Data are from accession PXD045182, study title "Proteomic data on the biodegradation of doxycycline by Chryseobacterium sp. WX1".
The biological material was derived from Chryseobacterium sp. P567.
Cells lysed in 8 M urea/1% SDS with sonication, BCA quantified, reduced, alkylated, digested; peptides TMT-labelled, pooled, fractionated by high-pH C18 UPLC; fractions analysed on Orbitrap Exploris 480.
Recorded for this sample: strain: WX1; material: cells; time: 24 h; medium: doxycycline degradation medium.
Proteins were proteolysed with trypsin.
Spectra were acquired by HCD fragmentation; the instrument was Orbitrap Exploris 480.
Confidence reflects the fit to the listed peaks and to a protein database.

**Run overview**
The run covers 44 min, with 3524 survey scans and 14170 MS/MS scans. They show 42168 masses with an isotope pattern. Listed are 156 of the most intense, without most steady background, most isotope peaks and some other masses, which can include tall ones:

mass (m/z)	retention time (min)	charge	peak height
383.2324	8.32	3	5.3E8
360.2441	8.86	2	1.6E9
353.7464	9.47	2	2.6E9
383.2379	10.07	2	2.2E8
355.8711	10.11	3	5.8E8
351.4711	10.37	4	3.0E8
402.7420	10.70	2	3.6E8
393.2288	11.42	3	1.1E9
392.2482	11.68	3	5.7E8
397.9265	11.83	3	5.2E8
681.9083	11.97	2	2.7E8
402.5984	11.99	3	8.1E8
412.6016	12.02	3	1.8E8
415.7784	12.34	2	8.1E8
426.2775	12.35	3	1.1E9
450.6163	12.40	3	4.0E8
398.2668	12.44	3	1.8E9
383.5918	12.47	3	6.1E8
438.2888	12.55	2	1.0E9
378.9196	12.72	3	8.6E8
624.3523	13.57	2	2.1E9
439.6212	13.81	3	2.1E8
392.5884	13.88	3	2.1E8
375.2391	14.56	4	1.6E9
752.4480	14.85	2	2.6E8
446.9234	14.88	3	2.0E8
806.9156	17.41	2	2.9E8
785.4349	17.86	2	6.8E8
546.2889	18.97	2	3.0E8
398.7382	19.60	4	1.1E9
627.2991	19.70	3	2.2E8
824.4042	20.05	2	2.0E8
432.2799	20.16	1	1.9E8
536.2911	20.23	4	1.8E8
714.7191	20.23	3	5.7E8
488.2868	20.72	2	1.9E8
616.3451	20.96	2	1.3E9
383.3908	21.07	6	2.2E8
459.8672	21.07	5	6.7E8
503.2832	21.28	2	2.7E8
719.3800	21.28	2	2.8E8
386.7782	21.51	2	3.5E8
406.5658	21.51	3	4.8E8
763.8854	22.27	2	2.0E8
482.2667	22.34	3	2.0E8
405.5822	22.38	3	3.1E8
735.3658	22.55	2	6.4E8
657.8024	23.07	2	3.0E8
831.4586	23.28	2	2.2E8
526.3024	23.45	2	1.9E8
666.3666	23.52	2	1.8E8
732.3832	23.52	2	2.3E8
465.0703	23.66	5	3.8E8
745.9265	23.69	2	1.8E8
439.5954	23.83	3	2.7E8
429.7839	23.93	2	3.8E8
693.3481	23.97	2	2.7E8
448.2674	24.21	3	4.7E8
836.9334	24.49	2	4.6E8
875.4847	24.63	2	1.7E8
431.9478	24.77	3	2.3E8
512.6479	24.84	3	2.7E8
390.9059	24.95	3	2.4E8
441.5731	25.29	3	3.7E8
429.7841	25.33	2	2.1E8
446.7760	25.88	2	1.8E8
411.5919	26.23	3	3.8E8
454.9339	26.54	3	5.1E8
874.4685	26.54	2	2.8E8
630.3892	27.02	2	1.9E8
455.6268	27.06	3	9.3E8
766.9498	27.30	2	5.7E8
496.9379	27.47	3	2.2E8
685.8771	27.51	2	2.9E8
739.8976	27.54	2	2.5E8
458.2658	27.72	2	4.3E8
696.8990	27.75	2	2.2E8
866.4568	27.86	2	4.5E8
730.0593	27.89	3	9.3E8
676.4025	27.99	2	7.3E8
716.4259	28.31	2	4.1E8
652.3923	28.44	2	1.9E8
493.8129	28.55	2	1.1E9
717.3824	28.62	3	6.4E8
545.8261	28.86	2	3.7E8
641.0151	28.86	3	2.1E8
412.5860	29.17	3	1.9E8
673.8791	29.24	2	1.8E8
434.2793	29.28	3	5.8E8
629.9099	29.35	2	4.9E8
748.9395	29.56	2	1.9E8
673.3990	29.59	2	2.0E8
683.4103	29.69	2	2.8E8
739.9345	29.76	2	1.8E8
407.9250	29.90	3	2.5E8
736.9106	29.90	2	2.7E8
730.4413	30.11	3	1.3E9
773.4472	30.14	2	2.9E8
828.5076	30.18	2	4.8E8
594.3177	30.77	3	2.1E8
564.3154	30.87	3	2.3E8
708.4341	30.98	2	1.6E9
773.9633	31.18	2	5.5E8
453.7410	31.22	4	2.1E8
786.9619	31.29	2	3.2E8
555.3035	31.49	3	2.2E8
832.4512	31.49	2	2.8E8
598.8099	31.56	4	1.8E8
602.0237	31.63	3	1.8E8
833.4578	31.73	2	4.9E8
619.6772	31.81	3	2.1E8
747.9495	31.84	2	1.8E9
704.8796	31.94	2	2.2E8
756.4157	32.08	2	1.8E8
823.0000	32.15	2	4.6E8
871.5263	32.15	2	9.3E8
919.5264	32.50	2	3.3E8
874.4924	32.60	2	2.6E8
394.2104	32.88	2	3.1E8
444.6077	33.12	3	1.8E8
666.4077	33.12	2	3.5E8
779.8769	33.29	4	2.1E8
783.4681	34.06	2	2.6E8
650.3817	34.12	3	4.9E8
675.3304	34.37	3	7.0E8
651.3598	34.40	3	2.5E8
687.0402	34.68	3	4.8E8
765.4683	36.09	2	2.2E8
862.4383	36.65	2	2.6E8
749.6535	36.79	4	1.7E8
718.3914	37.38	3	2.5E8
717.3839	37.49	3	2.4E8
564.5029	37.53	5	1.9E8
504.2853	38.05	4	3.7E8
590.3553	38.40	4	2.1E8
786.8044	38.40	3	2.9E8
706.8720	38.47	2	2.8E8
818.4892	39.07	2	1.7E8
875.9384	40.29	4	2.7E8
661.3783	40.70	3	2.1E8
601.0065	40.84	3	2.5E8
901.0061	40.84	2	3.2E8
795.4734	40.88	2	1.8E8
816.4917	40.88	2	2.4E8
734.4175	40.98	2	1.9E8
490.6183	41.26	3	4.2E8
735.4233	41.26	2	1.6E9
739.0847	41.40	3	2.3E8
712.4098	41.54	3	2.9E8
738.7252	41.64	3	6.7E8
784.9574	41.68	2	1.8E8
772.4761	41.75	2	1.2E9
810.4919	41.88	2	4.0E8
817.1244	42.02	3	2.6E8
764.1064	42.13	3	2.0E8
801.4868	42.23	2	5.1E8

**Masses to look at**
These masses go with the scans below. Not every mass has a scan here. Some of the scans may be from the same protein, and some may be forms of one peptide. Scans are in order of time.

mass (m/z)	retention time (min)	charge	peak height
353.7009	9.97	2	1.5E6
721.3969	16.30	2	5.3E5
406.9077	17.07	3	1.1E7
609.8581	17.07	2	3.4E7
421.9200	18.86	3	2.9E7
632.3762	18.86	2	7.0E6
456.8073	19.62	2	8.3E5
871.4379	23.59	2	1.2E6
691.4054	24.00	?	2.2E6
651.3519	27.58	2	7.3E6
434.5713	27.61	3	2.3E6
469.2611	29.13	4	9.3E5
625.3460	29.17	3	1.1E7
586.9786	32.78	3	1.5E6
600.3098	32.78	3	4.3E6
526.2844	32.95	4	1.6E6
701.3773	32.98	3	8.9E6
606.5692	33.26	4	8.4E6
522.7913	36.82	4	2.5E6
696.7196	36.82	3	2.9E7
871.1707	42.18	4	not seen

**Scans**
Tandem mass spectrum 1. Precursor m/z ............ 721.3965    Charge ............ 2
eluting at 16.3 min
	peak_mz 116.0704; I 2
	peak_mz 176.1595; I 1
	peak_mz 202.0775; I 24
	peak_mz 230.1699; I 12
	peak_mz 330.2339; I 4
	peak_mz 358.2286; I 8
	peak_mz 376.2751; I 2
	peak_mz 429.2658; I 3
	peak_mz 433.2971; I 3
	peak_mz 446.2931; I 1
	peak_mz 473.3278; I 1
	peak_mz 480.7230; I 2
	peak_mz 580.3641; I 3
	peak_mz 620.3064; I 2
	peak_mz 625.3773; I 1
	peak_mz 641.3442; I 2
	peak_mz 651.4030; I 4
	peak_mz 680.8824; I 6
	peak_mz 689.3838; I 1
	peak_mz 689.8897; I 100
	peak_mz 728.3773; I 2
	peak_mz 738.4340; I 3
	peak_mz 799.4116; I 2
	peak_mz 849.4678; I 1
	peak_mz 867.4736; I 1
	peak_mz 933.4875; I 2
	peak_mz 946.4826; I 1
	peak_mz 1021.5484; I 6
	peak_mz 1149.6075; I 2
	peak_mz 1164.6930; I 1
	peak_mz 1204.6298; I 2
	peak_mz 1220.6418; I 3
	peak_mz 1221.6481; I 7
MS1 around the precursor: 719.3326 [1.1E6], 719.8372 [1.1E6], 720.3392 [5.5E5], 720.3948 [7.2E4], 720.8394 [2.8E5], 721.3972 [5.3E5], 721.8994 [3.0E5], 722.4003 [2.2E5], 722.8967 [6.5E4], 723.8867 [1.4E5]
Annotation:
  230.1699 cleaved tag
  330.2339 a1+
  358.2286 b1+
  376.2751 y1+
  429.2658 b2+
  433.2971 y2+
  580.3641 y3+
  651.4030 y4+
Likeliest peptide: [TMT6plex]-QAMETAFGK[TMT6plex] selected as M+1 [85%] / none of these [15%]
From: a variant or close relative of Dipeptidase (EU348_02590, A0A411DI90, Chryseobacterium indologenes)

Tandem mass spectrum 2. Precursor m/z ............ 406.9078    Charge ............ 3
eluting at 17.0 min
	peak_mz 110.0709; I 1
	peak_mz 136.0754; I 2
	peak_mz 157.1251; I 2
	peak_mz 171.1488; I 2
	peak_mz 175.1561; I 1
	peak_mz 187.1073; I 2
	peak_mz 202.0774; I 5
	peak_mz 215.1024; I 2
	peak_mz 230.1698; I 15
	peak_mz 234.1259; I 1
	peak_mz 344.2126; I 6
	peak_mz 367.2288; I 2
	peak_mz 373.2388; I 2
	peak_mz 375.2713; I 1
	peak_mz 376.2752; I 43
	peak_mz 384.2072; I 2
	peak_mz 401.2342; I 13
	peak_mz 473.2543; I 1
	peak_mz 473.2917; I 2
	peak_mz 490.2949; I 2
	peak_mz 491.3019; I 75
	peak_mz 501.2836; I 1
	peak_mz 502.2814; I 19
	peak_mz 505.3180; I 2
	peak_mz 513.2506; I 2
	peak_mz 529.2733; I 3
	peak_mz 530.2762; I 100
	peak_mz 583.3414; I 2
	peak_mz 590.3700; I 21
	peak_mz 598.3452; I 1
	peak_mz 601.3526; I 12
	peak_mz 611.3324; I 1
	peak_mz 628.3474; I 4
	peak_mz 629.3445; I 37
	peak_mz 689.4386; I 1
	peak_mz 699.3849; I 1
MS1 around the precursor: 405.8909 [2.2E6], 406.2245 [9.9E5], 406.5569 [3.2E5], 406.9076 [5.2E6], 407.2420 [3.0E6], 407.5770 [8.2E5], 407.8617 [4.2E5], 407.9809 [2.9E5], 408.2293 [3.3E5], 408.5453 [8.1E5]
Annotation:
  187.1073 int. VD-CO
  215.1024 int. VD
  230.1698 cleaved tag
  344.2126 b1+
  373.2388 a2+
  376.2752 y1+
  384.2072 b2-NH3+
  401.2342 b2+
  473.2917 y2-H2O+
  491.3019 y2+
  502.2814 a3+
  513.2506 b3-NH3+
  530.2762 b3+
  590.3700 y3+
  601.3526 a4+
  611.3324 b4-H2O+
  629.3445 b4+
  689.4386 y4+
Likeliest peptide: [TMT6plex]-NGEVVDK[TMT6plex] [99%]
From: Thioredoxin (trxA, A0A1Z3VXB4, Chryseobacterium indologenes)

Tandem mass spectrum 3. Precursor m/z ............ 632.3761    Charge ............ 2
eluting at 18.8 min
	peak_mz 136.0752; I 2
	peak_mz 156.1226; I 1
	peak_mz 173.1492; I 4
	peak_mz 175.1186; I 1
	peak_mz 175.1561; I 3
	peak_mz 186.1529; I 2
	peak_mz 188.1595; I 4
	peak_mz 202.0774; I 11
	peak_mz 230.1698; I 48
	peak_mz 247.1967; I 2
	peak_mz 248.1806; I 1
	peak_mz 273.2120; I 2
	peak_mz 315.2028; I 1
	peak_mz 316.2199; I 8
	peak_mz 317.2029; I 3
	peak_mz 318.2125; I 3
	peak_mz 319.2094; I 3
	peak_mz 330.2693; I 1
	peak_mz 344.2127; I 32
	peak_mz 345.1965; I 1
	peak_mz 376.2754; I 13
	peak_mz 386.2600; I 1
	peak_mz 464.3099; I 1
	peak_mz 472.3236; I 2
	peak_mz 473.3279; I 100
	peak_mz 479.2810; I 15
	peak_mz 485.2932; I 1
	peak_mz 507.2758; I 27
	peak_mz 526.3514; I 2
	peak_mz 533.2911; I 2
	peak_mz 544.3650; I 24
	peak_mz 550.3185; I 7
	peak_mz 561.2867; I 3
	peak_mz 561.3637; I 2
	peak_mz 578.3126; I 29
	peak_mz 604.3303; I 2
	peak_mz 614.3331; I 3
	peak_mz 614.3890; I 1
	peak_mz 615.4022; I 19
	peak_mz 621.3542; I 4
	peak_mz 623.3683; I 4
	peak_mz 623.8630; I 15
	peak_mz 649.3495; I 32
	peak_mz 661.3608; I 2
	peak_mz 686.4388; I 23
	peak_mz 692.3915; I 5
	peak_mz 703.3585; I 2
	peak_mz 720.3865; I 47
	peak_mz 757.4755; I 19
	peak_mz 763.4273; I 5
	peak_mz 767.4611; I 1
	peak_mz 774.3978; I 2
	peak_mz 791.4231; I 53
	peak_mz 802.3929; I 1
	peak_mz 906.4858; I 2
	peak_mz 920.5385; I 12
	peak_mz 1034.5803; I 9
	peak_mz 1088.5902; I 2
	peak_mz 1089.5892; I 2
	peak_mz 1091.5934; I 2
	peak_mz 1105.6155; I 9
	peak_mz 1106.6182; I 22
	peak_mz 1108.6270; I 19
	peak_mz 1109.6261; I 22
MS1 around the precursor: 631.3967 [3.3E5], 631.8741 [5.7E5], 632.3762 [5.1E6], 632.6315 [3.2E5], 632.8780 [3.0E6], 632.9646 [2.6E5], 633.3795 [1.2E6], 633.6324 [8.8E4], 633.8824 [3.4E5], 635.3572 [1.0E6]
Annotation:
  136.0752 imm Y
  230.1698 cleaved tag
  316.2199 a1+
  344.2127 b1+
  376.2754 y1+
  473.3279 y2+
  479.2810 a2+
  507.2758 b2+
  526.3514 y3-H2O+
  544.3650 y3+
  550.3185 a3+
  561.2867 b3-NH3+
  578.3126 b3+
  615.4022 y4+
  621.3542 a4+
  623.3683 precursor-H2O++
  623.8630 precursor-NH3++
  649.3495 b4+
  686.4388 y5+
  692.3915 a5+
  703.3585 b5-NH3+
  720.3865 b5+
  757.4755 y6+
  763.4273 a6+
  774.3978 b6-NH3+
  791.4231 b6+
  920.5385 y7+
Likeliest peptide: [TMT6plex]-NYAAAAPK[TMT6plex] [98%]
From: Uncharacterized protein (EU348_02745, A0A411DIC2, Chryseobacterium indologenes)

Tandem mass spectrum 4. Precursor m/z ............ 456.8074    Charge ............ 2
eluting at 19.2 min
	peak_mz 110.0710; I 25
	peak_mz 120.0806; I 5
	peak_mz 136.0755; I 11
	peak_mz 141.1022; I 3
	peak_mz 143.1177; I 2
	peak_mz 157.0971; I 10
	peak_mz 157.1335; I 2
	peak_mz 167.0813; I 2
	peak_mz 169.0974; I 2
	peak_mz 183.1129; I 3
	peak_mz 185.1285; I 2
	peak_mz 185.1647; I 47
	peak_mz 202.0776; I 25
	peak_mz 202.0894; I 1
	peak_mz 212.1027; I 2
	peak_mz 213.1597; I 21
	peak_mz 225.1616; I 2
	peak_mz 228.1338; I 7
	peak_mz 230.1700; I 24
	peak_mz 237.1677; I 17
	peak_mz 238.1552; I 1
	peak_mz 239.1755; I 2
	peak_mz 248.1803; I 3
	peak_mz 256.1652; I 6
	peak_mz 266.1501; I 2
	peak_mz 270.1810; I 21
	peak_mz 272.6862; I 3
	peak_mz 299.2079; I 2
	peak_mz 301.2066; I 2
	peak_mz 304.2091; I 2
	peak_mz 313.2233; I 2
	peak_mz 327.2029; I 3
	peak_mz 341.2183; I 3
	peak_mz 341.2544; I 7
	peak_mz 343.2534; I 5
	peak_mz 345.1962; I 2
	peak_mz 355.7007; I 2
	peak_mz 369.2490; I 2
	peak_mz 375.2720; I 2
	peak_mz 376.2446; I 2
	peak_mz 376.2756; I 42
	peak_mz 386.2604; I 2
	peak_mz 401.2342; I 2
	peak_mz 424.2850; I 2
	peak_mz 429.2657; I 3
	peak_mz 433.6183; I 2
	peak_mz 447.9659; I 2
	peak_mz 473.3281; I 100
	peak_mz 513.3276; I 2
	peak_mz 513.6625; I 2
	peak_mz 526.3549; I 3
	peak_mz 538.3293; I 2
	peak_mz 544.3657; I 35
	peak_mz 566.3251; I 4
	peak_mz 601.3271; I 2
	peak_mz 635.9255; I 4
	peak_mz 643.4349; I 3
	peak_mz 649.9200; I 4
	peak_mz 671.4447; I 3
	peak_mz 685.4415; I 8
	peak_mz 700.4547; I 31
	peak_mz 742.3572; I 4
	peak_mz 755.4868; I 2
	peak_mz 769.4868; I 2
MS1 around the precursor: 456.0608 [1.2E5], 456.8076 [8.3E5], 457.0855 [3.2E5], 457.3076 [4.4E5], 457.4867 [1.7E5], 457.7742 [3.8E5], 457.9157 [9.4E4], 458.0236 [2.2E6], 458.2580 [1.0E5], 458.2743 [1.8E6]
Annotation:
  141.1022 int. AP-CO
  157.0971 int. VG
  169.0974 int. AP
  185.1647 a2+
  213.1597 b2+
  228.1338 int. GVA
  230.1700 cleaved tag
  256.1652 int. VGV
  270.1810 b3+
  327.2029 int. VGVA
  341.2544 a4+
  369.2490 b4+
  376.2756 y1+
  473.3281 y2+
  526.3549 y3-H2O+
  544.3657 y3+
  643.4349 y4+
  700.4547 y5+
Likeliest peptide: LVGVAPK[TMT6plex] [95%]
From: Thioredoxin (trxA, A0A1Z3VXB4, Chryseobacterium indologenes)

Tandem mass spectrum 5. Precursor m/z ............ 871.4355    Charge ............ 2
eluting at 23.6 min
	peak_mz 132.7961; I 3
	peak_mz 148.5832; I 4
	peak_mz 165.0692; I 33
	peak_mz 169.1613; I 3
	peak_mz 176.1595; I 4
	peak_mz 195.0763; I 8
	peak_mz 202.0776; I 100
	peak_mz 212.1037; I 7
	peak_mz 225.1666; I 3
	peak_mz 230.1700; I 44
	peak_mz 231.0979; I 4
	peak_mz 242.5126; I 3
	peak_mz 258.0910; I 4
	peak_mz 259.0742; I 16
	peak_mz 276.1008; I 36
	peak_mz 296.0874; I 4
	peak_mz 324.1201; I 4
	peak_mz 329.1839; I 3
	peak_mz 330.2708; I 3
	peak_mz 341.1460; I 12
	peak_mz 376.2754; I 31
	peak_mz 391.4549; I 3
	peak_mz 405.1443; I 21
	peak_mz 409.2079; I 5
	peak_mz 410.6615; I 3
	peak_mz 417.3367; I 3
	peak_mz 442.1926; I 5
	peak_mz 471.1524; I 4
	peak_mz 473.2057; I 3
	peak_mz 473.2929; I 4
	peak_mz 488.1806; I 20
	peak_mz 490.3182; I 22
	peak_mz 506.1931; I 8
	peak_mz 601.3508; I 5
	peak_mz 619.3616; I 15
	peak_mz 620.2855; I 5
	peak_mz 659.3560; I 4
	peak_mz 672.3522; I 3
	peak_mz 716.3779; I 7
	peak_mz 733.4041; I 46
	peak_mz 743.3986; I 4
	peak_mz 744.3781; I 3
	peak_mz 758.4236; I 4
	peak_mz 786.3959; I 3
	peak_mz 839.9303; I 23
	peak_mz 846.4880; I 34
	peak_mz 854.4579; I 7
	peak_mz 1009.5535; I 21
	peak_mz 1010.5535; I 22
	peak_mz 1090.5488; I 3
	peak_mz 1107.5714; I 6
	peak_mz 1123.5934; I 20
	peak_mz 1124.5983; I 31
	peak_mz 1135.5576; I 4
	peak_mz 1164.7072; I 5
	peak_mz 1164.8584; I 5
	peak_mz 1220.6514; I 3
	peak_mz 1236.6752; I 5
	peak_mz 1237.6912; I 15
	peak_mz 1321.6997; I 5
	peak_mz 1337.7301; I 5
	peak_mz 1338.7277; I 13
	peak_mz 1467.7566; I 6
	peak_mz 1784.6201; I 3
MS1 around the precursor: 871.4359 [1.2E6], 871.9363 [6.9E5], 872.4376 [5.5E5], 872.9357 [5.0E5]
Annotation:
  212.1037 b2-CH4SO+
  230.1700 cleaved tag
  231.0979 int. ET
  258.0910 b2-H2O+
  259.0742 b2-NH3+
  276.1008 b2+
  329.1839 int. TLN
  341.1460 b3-CH4SO+
  376.2754 y1+
  405.1443 b3+
  442.1926 b4-CH4SO+
  473.2929 y2-NH3+
  488.1806 b4-H2O+
  490.3182 y2+
  506.1931 b4+
  601.3508 y3-H2O+
  619.3616 y3+
  716.3779 y4-NH3+
  733.4041 y4+
  846.4880 y5+
  1009.5535 y6+
  1010.5535 y6+ M+1
  1123.5934 y7+
  1236.6752 y8+
  1337.7301 y9+
Likeliest peptide: M[Oxidation]QETLNYINENK[TMT6plex] [99%]
From: a variant or close relative of Dipeptidase (EU348_02590, A0A411DI90, Chryseobacterium indologenes)

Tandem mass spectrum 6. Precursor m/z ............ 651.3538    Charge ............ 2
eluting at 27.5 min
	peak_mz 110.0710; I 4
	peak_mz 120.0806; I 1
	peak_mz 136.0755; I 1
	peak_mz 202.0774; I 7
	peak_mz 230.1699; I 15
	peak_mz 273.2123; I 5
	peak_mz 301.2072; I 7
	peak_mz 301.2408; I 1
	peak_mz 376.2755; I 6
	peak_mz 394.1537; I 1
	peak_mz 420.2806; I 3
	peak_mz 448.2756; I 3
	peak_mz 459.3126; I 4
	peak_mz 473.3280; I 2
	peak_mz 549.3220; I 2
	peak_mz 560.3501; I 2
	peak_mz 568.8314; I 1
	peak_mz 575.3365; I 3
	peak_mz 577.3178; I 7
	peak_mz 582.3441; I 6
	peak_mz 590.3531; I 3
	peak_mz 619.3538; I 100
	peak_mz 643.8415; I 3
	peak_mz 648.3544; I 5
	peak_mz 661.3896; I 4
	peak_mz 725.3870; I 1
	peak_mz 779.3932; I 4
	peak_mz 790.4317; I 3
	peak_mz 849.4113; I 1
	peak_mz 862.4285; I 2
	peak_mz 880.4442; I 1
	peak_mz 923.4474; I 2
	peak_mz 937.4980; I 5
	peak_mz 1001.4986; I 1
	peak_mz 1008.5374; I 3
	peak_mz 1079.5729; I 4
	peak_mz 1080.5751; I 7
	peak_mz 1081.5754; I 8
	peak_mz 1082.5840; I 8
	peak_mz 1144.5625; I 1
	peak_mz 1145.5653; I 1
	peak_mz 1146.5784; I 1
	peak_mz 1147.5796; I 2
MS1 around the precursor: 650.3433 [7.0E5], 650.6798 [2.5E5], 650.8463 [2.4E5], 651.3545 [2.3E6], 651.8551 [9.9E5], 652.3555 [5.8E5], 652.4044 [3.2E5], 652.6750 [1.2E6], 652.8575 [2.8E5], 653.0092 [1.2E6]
Annotation:
  120.0806 imm F
  230.1699 cleaved tag
  273.2123 a1+
  301.2072 b1+
  376.2755 y1+
  420.2806 a2+
  448.2756 b2+
  459.3126 y2-CH4SO+
  549.3220 a3+
  577.3178 b3+
  590.3531 y3-CH4SO+
  619.3538 precursor-CH4SO++
  648.3544 b4+
  661.3896 y4-CH4SO+
  725.3870 y4+
  779.3932 b5+
  790.4317 y5-CH4SO+
  862.4285 b6-CH4SO+
  937.4980 y6-CH4SO+
  1001.4986 y6+
Likeliest peptide: [TMT6plex]-AFEAMM[Oxidation]K[TMT6plex] [95%]
From: Dipeptidase (EU348_02590, A0A411DI90, Chryseobacterium indologenes)

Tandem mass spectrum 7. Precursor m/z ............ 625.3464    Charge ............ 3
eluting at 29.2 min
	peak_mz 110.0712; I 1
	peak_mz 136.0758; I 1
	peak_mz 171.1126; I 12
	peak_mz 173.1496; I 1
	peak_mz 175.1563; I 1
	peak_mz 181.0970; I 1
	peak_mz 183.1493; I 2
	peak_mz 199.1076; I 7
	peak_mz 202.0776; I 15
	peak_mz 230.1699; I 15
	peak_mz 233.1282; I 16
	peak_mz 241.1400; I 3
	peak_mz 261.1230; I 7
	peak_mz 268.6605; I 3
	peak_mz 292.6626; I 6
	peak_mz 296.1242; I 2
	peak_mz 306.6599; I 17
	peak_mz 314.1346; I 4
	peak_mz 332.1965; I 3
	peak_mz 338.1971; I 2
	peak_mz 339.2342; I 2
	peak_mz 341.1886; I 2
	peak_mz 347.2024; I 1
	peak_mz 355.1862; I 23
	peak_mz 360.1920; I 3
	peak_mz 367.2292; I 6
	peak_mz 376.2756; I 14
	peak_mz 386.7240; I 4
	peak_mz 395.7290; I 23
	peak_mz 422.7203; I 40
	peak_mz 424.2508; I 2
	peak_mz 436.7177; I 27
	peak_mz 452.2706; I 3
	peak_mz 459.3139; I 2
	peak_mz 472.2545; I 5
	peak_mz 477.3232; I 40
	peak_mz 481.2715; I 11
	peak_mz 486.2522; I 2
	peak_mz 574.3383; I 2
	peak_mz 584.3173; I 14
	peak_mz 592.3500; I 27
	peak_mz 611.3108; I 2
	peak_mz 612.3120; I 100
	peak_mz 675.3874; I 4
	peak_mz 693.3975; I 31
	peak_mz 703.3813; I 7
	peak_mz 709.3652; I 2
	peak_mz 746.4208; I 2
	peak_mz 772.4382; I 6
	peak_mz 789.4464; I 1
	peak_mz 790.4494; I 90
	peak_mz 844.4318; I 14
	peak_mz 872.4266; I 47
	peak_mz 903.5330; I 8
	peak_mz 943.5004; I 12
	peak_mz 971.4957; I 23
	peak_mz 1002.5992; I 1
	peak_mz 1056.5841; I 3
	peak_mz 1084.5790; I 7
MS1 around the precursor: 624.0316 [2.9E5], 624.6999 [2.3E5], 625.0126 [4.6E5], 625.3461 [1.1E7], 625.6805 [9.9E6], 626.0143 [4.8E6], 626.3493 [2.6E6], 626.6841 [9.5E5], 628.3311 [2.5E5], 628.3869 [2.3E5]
Annotation:
  110.0712 imm H
  136.0758 imm Y
  171.1126 int. PT-CO
  181.0970 int. PT-H2O
  199.1076 int. PT
  230.1699 cleaved tag
  233.1282 int. PY-CO
  241.1400 b3++
  261.1230 int. PY
  296.1242 int. PTD-H2O
  306.6599 b4++
  314.1346 int. PTD
  338.1971 y4-H2O++
  339.2342 a1+
  347.2024 y4++
  355.1862 b5++
  360.1920 int. PYV
  367.2292 b1+
  376.2756 y1+
  386.7240 y5-H2O++
  395.7290 y5++
  424.2508 b2+
  436.7177 b6++
  452.2706 y6++
  459.3139 y2-H2O+
  477.3232 y2+
  481.2715 b3+
  486.2522 b7++
  574.3383 y3-H2O+
  584.3173 a4+
  592.3500 y3+
  612.3120 b4+
  675.3874 y4-H2O+
  693.3975 y4+
  709.3652 b5+
  772.4382 y5-H2O+
  790.4494 y5+
  844.4318 a6+
  872.4266 b6+
  903.5330 y6+
  943.5004 a7+
  971.4957 b7+
  1002.5992 y7+
  1056.5841 a8+
  1084.5790 b8+
Likeliest peptide: [TMT6plex]-HGGMPYVLPTDTK[TMT6plex] [99%]
From: Dipeptidase (EU348_02590, A0A411DI90, Chryseobacterium indologenes) (or a close relative)

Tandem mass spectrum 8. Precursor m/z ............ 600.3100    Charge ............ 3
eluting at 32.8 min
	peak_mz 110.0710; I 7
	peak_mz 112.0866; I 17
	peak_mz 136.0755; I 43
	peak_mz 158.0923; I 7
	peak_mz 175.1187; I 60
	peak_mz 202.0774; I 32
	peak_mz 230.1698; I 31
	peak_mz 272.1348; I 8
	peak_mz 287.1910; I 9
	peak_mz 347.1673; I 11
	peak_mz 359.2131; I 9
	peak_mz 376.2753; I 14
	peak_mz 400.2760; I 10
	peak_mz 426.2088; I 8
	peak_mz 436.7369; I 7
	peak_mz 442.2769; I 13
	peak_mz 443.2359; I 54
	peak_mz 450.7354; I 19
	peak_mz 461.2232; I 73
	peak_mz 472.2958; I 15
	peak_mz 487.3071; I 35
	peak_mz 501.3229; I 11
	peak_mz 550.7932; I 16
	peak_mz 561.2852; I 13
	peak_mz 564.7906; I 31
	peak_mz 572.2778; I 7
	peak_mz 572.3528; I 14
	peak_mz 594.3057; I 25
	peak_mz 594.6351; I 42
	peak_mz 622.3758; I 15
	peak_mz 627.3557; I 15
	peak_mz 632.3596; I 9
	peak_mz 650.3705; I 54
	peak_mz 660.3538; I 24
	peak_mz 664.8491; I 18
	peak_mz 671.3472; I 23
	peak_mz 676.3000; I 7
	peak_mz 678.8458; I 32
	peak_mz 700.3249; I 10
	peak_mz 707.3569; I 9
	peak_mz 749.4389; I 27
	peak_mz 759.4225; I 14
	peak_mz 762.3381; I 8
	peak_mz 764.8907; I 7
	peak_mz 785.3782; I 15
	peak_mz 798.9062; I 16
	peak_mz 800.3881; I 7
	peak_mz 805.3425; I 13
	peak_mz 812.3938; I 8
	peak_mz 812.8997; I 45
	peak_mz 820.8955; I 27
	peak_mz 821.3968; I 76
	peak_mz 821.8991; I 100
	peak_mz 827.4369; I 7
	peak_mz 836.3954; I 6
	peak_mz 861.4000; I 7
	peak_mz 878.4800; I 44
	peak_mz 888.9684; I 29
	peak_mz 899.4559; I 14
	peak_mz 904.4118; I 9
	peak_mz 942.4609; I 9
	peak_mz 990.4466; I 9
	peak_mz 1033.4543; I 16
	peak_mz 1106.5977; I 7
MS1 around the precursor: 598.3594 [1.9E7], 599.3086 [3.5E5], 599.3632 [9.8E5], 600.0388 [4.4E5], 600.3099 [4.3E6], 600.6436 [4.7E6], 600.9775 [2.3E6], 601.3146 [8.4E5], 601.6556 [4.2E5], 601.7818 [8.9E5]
Annotation:
  112.0866 imm R-NH3
  136.0755 imm Y
  158.0923 y1-NH3+
  175.1187 y1+
  230.1698 cleaved tag
  272.1348 y2-NH3+
  287.1910 b1+
  400.2760 b2+
  426.2088 y4-NH3+
  443.2359 y4+
  487.3071 b3+
  572.2778 y5+
  594.3057 precursor-H2O+++
  594.6351 precursor-NH3+++
  622.3758 a4+
  632.3596 b4-H2O+
  650.3705 b4+
  671.3472 y6+
  700.3249 y12++
  749.4389 b5+
  800.3881 y7+
  899.4559 y8+
  1033.4543 y9-NH3+
Likeliest peptide: [TMT6plex]-GLSYVEVEVEGPNR with a sodium ion in place of a proton (+21.982 Da) (unlocalised) [90%]
From: Dipeptidase (EU348_02590, A0A411DI90, Chryseobacterium indologenes)

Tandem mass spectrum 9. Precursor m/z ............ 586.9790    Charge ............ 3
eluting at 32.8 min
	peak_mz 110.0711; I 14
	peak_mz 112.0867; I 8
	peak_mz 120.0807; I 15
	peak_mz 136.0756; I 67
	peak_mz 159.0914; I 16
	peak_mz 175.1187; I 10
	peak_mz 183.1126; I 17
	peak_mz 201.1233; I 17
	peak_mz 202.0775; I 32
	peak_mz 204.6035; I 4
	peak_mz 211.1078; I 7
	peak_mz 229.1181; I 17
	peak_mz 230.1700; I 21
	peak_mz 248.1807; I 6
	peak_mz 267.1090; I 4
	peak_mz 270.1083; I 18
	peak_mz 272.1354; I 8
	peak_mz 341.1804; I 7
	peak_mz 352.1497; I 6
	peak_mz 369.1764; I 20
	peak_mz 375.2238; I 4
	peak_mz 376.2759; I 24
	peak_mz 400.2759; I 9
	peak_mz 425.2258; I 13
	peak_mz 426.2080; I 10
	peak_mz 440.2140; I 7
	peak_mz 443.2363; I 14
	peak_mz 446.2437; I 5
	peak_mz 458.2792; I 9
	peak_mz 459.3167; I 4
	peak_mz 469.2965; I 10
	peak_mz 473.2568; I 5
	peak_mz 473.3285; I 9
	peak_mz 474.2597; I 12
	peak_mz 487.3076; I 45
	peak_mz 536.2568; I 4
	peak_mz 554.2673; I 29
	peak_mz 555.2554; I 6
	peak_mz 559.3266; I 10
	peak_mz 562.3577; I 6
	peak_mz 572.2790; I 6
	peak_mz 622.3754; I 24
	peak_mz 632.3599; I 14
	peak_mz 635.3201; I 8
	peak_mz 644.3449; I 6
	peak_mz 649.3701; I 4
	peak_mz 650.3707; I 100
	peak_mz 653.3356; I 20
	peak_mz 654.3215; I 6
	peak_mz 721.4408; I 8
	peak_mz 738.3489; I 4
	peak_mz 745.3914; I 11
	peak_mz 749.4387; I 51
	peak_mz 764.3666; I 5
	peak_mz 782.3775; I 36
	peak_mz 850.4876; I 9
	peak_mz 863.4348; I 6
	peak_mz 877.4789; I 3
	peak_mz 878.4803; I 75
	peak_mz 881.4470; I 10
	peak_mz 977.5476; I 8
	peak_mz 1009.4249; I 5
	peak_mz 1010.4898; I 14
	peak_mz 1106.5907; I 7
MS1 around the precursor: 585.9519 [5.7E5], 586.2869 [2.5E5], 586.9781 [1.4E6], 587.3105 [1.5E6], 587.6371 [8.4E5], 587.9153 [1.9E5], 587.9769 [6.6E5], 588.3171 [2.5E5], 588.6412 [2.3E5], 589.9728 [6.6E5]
Against scan 8, the neutral mass is about 39.99 Da lighter. Shared peaks include that scan's b2+, b3+, b4+, b5+, y1+ and y4+.
Annotation:
  112.0867 imm R-NH3
  136.0756 imm Y
  175.1187 y1+
  183.1126 int. VE[Dehydrated]-CO
  201.1233 int. LS
  211.1078 int. VE[Dehydrated]
  229.1181 int. VE
  230.1700 cleaved tag
  272.1354 y2-NH3+
  400.2759 b2+
  425.2258 y4-H2O+
  426.2080 y4-NH3+
  443.2363 y4+
  459.3167 a3+
  469.2965 b3-H2O+
  487.3076 b3+
  536.2568 y5-H2O+
  554.2673 y5+
  622.3754 a4+
  632.3599 b4-H2O+
  635.3201 y6-H2O+
  650.3707 b4+
  653.3356 y6+
  721.4408 a5+
  749.4387 b5+
  764.3666 y7-H2O+
  782.3775 y7+
  850.4876 a6+
  863.4348 y8-H2O+
  878.4803 b6+
  881.4470 y8+
  977.5476 b7+
  1010.4898 y9+
  1106.5907 b8+
Likeliest peptide: [TMT6plex]-GLSYVEVEVE[Dehydrated]GPNR [85%] / none of these [15%]
From: Dipeptidase (EU348_02590, A0A411DI90, Chryseobacterium indologenes)

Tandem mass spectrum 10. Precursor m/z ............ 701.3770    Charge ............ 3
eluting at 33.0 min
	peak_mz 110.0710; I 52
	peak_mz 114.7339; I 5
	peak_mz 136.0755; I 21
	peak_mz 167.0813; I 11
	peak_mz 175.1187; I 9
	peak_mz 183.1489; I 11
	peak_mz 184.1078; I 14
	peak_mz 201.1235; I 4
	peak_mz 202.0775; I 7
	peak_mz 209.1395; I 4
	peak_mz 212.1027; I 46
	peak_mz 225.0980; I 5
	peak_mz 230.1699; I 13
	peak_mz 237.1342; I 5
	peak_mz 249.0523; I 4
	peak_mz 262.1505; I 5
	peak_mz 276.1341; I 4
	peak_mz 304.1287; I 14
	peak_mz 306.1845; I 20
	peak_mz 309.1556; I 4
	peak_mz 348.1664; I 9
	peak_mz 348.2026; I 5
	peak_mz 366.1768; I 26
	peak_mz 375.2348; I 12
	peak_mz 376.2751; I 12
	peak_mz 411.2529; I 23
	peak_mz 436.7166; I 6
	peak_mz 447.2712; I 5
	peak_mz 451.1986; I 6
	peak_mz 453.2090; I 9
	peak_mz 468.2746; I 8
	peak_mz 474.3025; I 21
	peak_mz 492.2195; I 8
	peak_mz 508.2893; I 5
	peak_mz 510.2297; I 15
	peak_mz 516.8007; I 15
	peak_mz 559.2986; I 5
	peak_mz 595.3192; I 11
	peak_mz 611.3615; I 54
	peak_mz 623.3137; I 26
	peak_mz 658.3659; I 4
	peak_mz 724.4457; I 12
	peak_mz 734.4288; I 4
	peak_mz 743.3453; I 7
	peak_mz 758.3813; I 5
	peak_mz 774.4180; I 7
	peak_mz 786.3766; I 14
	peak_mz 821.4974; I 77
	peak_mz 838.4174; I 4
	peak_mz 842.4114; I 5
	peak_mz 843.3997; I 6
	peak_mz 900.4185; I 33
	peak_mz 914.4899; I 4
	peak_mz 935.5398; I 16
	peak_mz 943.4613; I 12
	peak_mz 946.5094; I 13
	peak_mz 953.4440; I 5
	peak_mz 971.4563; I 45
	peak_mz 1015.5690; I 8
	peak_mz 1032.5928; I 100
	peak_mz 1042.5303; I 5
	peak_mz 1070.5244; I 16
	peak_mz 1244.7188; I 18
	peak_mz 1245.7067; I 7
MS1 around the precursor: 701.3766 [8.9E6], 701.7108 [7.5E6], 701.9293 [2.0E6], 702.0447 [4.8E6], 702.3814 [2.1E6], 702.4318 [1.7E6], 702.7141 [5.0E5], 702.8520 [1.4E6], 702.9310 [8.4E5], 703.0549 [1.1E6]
Annotation:
  110.0710 imm H
  136.0755 imm Y
  175.1187 y1+
  184.1078 int. PN-CO
  201.1235 a2+
  209.1395 int. HV-CO
  212.1027 int. PN
  225.0980 int. HS
  237.1342 int. HV
  262.1505 y2+
  306.1845 y5++
  309.1556 int. PNP
  348.1664 b3-H2O+
  348.2026 int. PIH
  366.1768 b3+
  375.2348 y3+
  411.2529 y7++
  447.2712 int. PIHV
  453.2090 b4+
  468.2746 y8++
  474.3025 y4+
  492.2195 b5-H2O+
  508.2893 y9-NH3++
  510.2297 b5+
  516.8007 y9++
  559.2986 int. PNPIH
  595.3192 a6+
  611.3615 y5+
  623.3137 b6+
  658.3659 int. PNPIHV
  724.4457 y6+
  758.3813 a7+
  786.3766 b7+
  821.4974 y7+
  843.3997 b8+
  900.4185 b9+
  935.5398 y8+
  943.4613 a10+
  953.4440 b10-H2O+
  971.4563 b10+
  1015.5690 y9-NH3+
  1032.5928 y9+
  1042.5303 a11+
  1070.5244 b11+
Likeliest peptide: DLHSGLYGGAVPNPIHVLSR [99%]
From: Dipeptidase (EU348_02590, A0A411DI90, Chryseobacterium indologenes)

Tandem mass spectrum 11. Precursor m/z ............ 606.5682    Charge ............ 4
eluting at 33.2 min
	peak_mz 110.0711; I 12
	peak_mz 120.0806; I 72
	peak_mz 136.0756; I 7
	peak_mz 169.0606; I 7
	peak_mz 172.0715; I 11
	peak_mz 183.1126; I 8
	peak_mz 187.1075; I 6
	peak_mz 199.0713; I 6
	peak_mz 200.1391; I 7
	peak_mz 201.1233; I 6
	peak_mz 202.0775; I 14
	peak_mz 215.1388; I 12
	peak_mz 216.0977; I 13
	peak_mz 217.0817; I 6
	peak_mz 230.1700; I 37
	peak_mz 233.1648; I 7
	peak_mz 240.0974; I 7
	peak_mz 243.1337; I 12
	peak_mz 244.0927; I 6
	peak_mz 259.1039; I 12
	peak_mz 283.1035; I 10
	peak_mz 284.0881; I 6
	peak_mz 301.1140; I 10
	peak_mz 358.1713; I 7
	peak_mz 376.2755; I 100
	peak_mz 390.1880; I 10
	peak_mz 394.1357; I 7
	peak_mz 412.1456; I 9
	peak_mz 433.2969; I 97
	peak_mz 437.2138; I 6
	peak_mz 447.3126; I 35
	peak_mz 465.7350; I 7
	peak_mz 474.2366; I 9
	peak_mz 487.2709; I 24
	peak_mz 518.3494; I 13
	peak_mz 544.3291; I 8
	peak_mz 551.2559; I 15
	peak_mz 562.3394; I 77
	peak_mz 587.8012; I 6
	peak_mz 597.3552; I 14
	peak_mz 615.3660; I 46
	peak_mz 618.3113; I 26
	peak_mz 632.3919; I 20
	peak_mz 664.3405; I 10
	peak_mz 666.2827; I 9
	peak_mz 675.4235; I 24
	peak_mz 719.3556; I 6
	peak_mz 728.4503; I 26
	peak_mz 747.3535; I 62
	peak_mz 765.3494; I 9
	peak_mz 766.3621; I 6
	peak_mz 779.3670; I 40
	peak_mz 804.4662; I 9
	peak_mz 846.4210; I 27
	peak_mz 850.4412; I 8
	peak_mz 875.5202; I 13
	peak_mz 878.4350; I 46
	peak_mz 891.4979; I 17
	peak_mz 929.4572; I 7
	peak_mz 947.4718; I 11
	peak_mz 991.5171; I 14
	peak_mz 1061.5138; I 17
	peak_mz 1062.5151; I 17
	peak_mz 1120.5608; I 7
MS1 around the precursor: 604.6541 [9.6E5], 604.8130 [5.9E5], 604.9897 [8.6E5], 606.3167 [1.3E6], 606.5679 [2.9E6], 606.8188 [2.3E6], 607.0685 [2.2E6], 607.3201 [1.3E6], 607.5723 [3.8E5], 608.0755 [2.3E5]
Annotation:
  172.0715 int. GN
  183.1126 int. VT-H2O
  187.1075 int. VS
  199.0713 int. SE-H2O
  201.1233 int. VT
  215.1388 int. EI-CO
  216.0977 int. TN
  217.0817 int. SE
  230.1700 cleaved tag
  243.1337 int. EI
  259.1039 int. SGN
  358.1713 int. SGNV
  376.2755 y1+
  433.2969 y2+
  487.2709 b2+
  544.3291 y3-H2O+
  562.3394 y3+
  618.3113 b3+
  675.4235 y4+
  719.3556 a4+
  747.3535 b4+
  804.4662 y5+
  846.4210 b5+
  891.4979 y6+
  929.4572 b6-H2O+
  947.4718 b6+
  1061.5138 b7+
  1062.5151 b7+ M+1
Likeliest peptide: [TMT6plex]-EQMEVTNISGNVSEIEGK[TMT6plex] selected as M+1 [95%]
From: DNA-binding protein (EU348_10620, A0A411DMM0, Chryseobacterium indologenes)

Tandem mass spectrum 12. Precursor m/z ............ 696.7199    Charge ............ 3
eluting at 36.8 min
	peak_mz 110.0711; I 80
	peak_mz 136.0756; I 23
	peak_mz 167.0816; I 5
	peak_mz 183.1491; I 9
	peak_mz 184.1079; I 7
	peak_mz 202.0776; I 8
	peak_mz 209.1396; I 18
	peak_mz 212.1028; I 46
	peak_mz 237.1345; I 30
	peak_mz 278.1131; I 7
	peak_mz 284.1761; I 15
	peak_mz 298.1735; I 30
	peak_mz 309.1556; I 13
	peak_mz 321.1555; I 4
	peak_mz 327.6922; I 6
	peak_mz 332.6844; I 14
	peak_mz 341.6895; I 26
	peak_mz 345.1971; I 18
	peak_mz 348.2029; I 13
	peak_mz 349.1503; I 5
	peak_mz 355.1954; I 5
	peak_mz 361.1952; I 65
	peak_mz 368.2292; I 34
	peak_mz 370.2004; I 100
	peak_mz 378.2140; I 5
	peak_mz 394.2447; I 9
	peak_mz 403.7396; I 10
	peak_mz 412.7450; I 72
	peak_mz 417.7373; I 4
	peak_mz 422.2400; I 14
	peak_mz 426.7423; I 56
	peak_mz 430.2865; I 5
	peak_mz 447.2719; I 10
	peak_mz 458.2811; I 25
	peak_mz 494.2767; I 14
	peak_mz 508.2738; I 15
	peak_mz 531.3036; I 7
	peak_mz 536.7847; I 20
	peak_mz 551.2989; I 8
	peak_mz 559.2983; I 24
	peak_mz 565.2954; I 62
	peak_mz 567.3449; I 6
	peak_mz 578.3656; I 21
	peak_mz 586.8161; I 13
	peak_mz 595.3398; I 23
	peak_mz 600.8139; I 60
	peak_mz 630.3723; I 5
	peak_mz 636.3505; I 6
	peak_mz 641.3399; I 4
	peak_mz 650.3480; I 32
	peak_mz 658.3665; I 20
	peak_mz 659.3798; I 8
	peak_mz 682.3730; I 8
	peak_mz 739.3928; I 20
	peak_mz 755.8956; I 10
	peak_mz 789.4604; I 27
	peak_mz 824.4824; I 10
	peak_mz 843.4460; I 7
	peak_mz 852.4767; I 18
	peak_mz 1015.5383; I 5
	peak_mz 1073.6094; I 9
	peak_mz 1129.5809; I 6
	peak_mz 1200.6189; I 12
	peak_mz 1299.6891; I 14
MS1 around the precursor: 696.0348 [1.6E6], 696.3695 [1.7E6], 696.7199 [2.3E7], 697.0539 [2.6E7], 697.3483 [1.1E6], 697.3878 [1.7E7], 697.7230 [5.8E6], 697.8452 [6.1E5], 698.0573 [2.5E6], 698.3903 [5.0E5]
Annotation:
  110.0711 imm H
  136.0756 imm Y
  184.1079 int. PN-CO
  209.1396 int. HV-CO
  212.1028 int. PN
  237.1345 int. HV
  278.1131 int. YGG
  298.1735 b3++
  309.1556 int. PNP
  332.6844 b4-H2O++
  341.6895 b4++
  345.1971 b1+
  348.2029 int. PIH
  349.1503 int. YGGA
  361.1952 b5-H2O++
  368.2292 y3+
  370.2004 b5++
  417.7373 b6-H2O++
  422.2400 int. PNPI
  426.7423 b6++
  430.2865 a2+
  447.2719 int. PIHV
  458.2811 b2+
  508.2738 b7++
  536.7847 b8++
  559.2983 int. PNPIH
  565.2954 b9++
  567.3449 a3+
  578.3656 y5+
  595.3398 b3+
  600.8139 b10++
  641.3399 b11-H2O++
  650.3480 b11++
  658.3665 int. PNPIHV
  682.3730 b4+
  739.3928 b5+
  755.8956 b13++
  789.4604 y7+
  824.4824 a6+
  852.4767 b6+
  1015.5383 b7+
  1073.6094 y11+
  1129.5809 b9+
  1200.6189 b10+
  1299.6891 b11+
Likeliest peptide: [TMT6plex]-DLHSGLYGGAVPNPIHVL [99%]
From: Dipeptidase (EU348_02590, A0A411DI90, Chryseobacterium indologenes)

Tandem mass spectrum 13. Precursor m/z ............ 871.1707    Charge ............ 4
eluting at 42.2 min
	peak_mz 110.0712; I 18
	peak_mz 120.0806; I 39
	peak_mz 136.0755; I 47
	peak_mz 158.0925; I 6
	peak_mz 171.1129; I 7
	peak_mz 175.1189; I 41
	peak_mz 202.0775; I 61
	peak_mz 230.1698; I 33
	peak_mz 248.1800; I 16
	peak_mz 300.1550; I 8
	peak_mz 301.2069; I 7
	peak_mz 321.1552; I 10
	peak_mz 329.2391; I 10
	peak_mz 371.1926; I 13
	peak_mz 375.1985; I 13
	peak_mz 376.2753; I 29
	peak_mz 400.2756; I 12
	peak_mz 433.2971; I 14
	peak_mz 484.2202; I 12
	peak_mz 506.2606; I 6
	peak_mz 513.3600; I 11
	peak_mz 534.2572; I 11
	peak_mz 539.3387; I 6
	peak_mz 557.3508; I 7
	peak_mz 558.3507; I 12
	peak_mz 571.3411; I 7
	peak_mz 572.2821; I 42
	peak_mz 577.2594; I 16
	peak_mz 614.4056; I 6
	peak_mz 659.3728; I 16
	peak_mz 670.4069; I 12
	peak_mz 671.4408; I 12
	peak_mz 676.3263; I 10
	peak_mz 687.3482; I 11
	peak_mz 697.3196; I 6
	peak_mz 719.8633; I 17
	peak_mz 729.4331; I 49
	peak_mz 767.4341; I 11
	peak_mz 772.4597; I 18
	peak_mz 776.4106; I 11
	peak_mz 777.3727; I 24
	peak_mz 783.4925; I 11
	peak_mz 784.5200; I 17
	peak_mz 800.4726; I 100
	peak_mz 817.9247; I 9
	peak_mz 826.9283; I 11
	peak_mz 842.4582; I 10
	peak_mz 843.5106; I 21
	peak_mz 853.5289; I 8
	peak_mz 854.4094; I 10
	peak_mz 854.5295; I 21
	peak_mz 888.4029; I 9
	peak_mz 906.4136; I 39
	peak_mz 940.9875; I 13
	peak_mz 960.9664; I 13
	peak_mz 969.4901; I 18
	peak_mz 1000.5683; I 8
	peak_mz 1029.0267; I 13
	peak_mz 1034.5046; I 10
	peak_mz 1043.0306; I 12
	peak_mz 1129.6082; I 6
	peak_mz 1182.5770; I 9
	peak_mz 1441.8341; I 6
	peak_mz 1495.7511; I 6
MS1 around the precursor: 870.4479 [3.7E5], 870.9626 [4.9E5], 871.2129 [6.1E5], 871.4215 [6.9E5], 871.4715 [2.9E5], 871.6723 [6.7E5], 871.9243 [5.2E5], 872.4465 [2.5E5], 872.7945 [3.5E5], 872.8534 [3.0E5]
Annotation:
  110.0712 imm H
  120.0806 imm F
  136.0755 imm Y
  158.0925 y1-NH3+
  175.1189 y1+
  230.1698 cleaved tag
  375.1985 y3+
  577.2594 y5+
  659.3728 b4+
  676.3263 y6+
  719.8633 b11++
  772.4597 b5+
  776.4106 b12++
  777.3727 y7+
  817.9247 b13-H2O++
  826.9283 b13++
  888.4029 y8-H2O+
  906.4136 y8+
  940.9875 b15++
  969.4901 b16++
  1000.5683 b7+
  1043.0306 b17++
  1129.6082 b8+
Likeliest peptide: [TMT6plex]-MIANLIDEN[Deamidated]GHITIDGFYDNVETVSDAER [95%]
From: Dipeptidase (EU348_02590, A0A411DI90, Chryseobacterium indologenes)

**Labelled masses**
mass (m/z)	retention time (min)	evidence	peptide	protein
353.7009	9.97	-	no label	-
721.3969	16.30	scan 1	[TMT6plex]-QAMETAFGK[TMT6plex] selected as M+1	a variant or close relative of Dipeptidase (A0A411DI90)
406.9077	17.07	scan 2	[TMT6plex]-NGEVVDK[TMT6plex]	trxA
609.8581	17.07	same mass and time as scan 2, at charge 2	[TMT6plex]-NGEVVDK[TMT6plex]	trxA
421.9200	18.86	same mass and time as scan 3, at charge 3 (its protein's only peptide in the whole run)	[TMT6plex]-NYAAAAPK[TMT6plex]	Uncharacterized protein (A0A411DIC2) (rests on one peptide)
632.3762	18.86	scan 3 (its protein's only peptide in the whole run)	[TMT6plex]-NYAAAAPK[TMT6plex]	Uncharacterized protein (A0A411DIC2) (rests on one peptide)
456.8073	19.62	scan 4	LVGVAPK[TMT6plex]	trxA
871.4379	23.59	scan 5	M[Oxidation]QETLNYINENK[TMT6plex]	a variant or close relative of Dipeptidase (A0A411DI90)
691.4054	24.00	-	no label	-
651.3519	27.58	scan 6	[TMT6plex]-AFEAMM[Oxidation]K[TMT6plex]	Dipeptidase (A0A411DI90)
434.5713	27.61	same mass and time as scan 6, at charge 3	[TMT6plex]-AFEAMM[Oxidation]K[TMT6plex]	Dipeptidase (A0A411DI90)
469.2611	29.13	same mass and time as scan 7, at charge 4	[TMT6plex]-HGGMPYVLPTDTK[TMT6plex]	Dipeptidase (A0A411DI90) (or a close relative)
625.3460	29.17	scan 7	[TMT6plex]-HGGMPYVLPTDTK[TMT6plex]	Dipeptidase (A0A411DI90) (or a close relative)
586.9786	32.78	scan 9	[TMT6plex]-GLSYVEVEVE[Dehydrated]GPNR	Dipeptidase (A0A411DI90)
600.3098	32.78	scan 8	[TMT6plex]-GLSYVEVEVEGPNR with a sodium ion in place of a proton (+21.982 Da) (unlocalised)	Dipeptidase (A0A411DI90)
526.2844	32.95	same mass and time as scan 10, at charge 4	DLHSGLYGGAVPNPIHVLSR	Dipeptidase (A0A411DI90)
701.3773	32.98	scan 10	DLHSGLYGGAVPNPIHVLSR	Dipeptidase (A0A411DI90)
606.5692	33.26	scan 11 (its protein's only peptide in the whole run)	[TMT6plex]-EQMEVTNISGNVSEIEGK[TMT6plex] selected as M+1	DNA-binding protein (A0A411DMM0) (rests on one peptide)
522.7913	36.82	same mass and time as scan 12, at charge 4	[TMT6plex]-DLHSGLYGGAVPNPIHVL	Dipeptidase (A0A411DI90)
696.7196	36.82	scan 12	[TMT6plex]-DLHSGLYGGAVPNPIHVL	Dipeptidase (A0A411DI90)
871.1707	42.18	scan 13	[TMT6plex]-MIANLIDEN[Deamidated]GHITIDGFYDNVETVSDAER	Dipeptidase (A0A411DI90)

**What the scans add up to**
- Scans 1, 5, 6, 7, 8, 9, 10, 12 and 13: 8 peptides of Dipeptidase (EU348_02590, A0A411DI90, Chryseobacterium indologenes) or of its close relatives.
- Scans 2 and 4: 2 peptides of Thioredoxin (trxA, A0A1Z3VXB4, Chryseobacterium indologenes). These scans cover residues 81-94 of its 105 residues.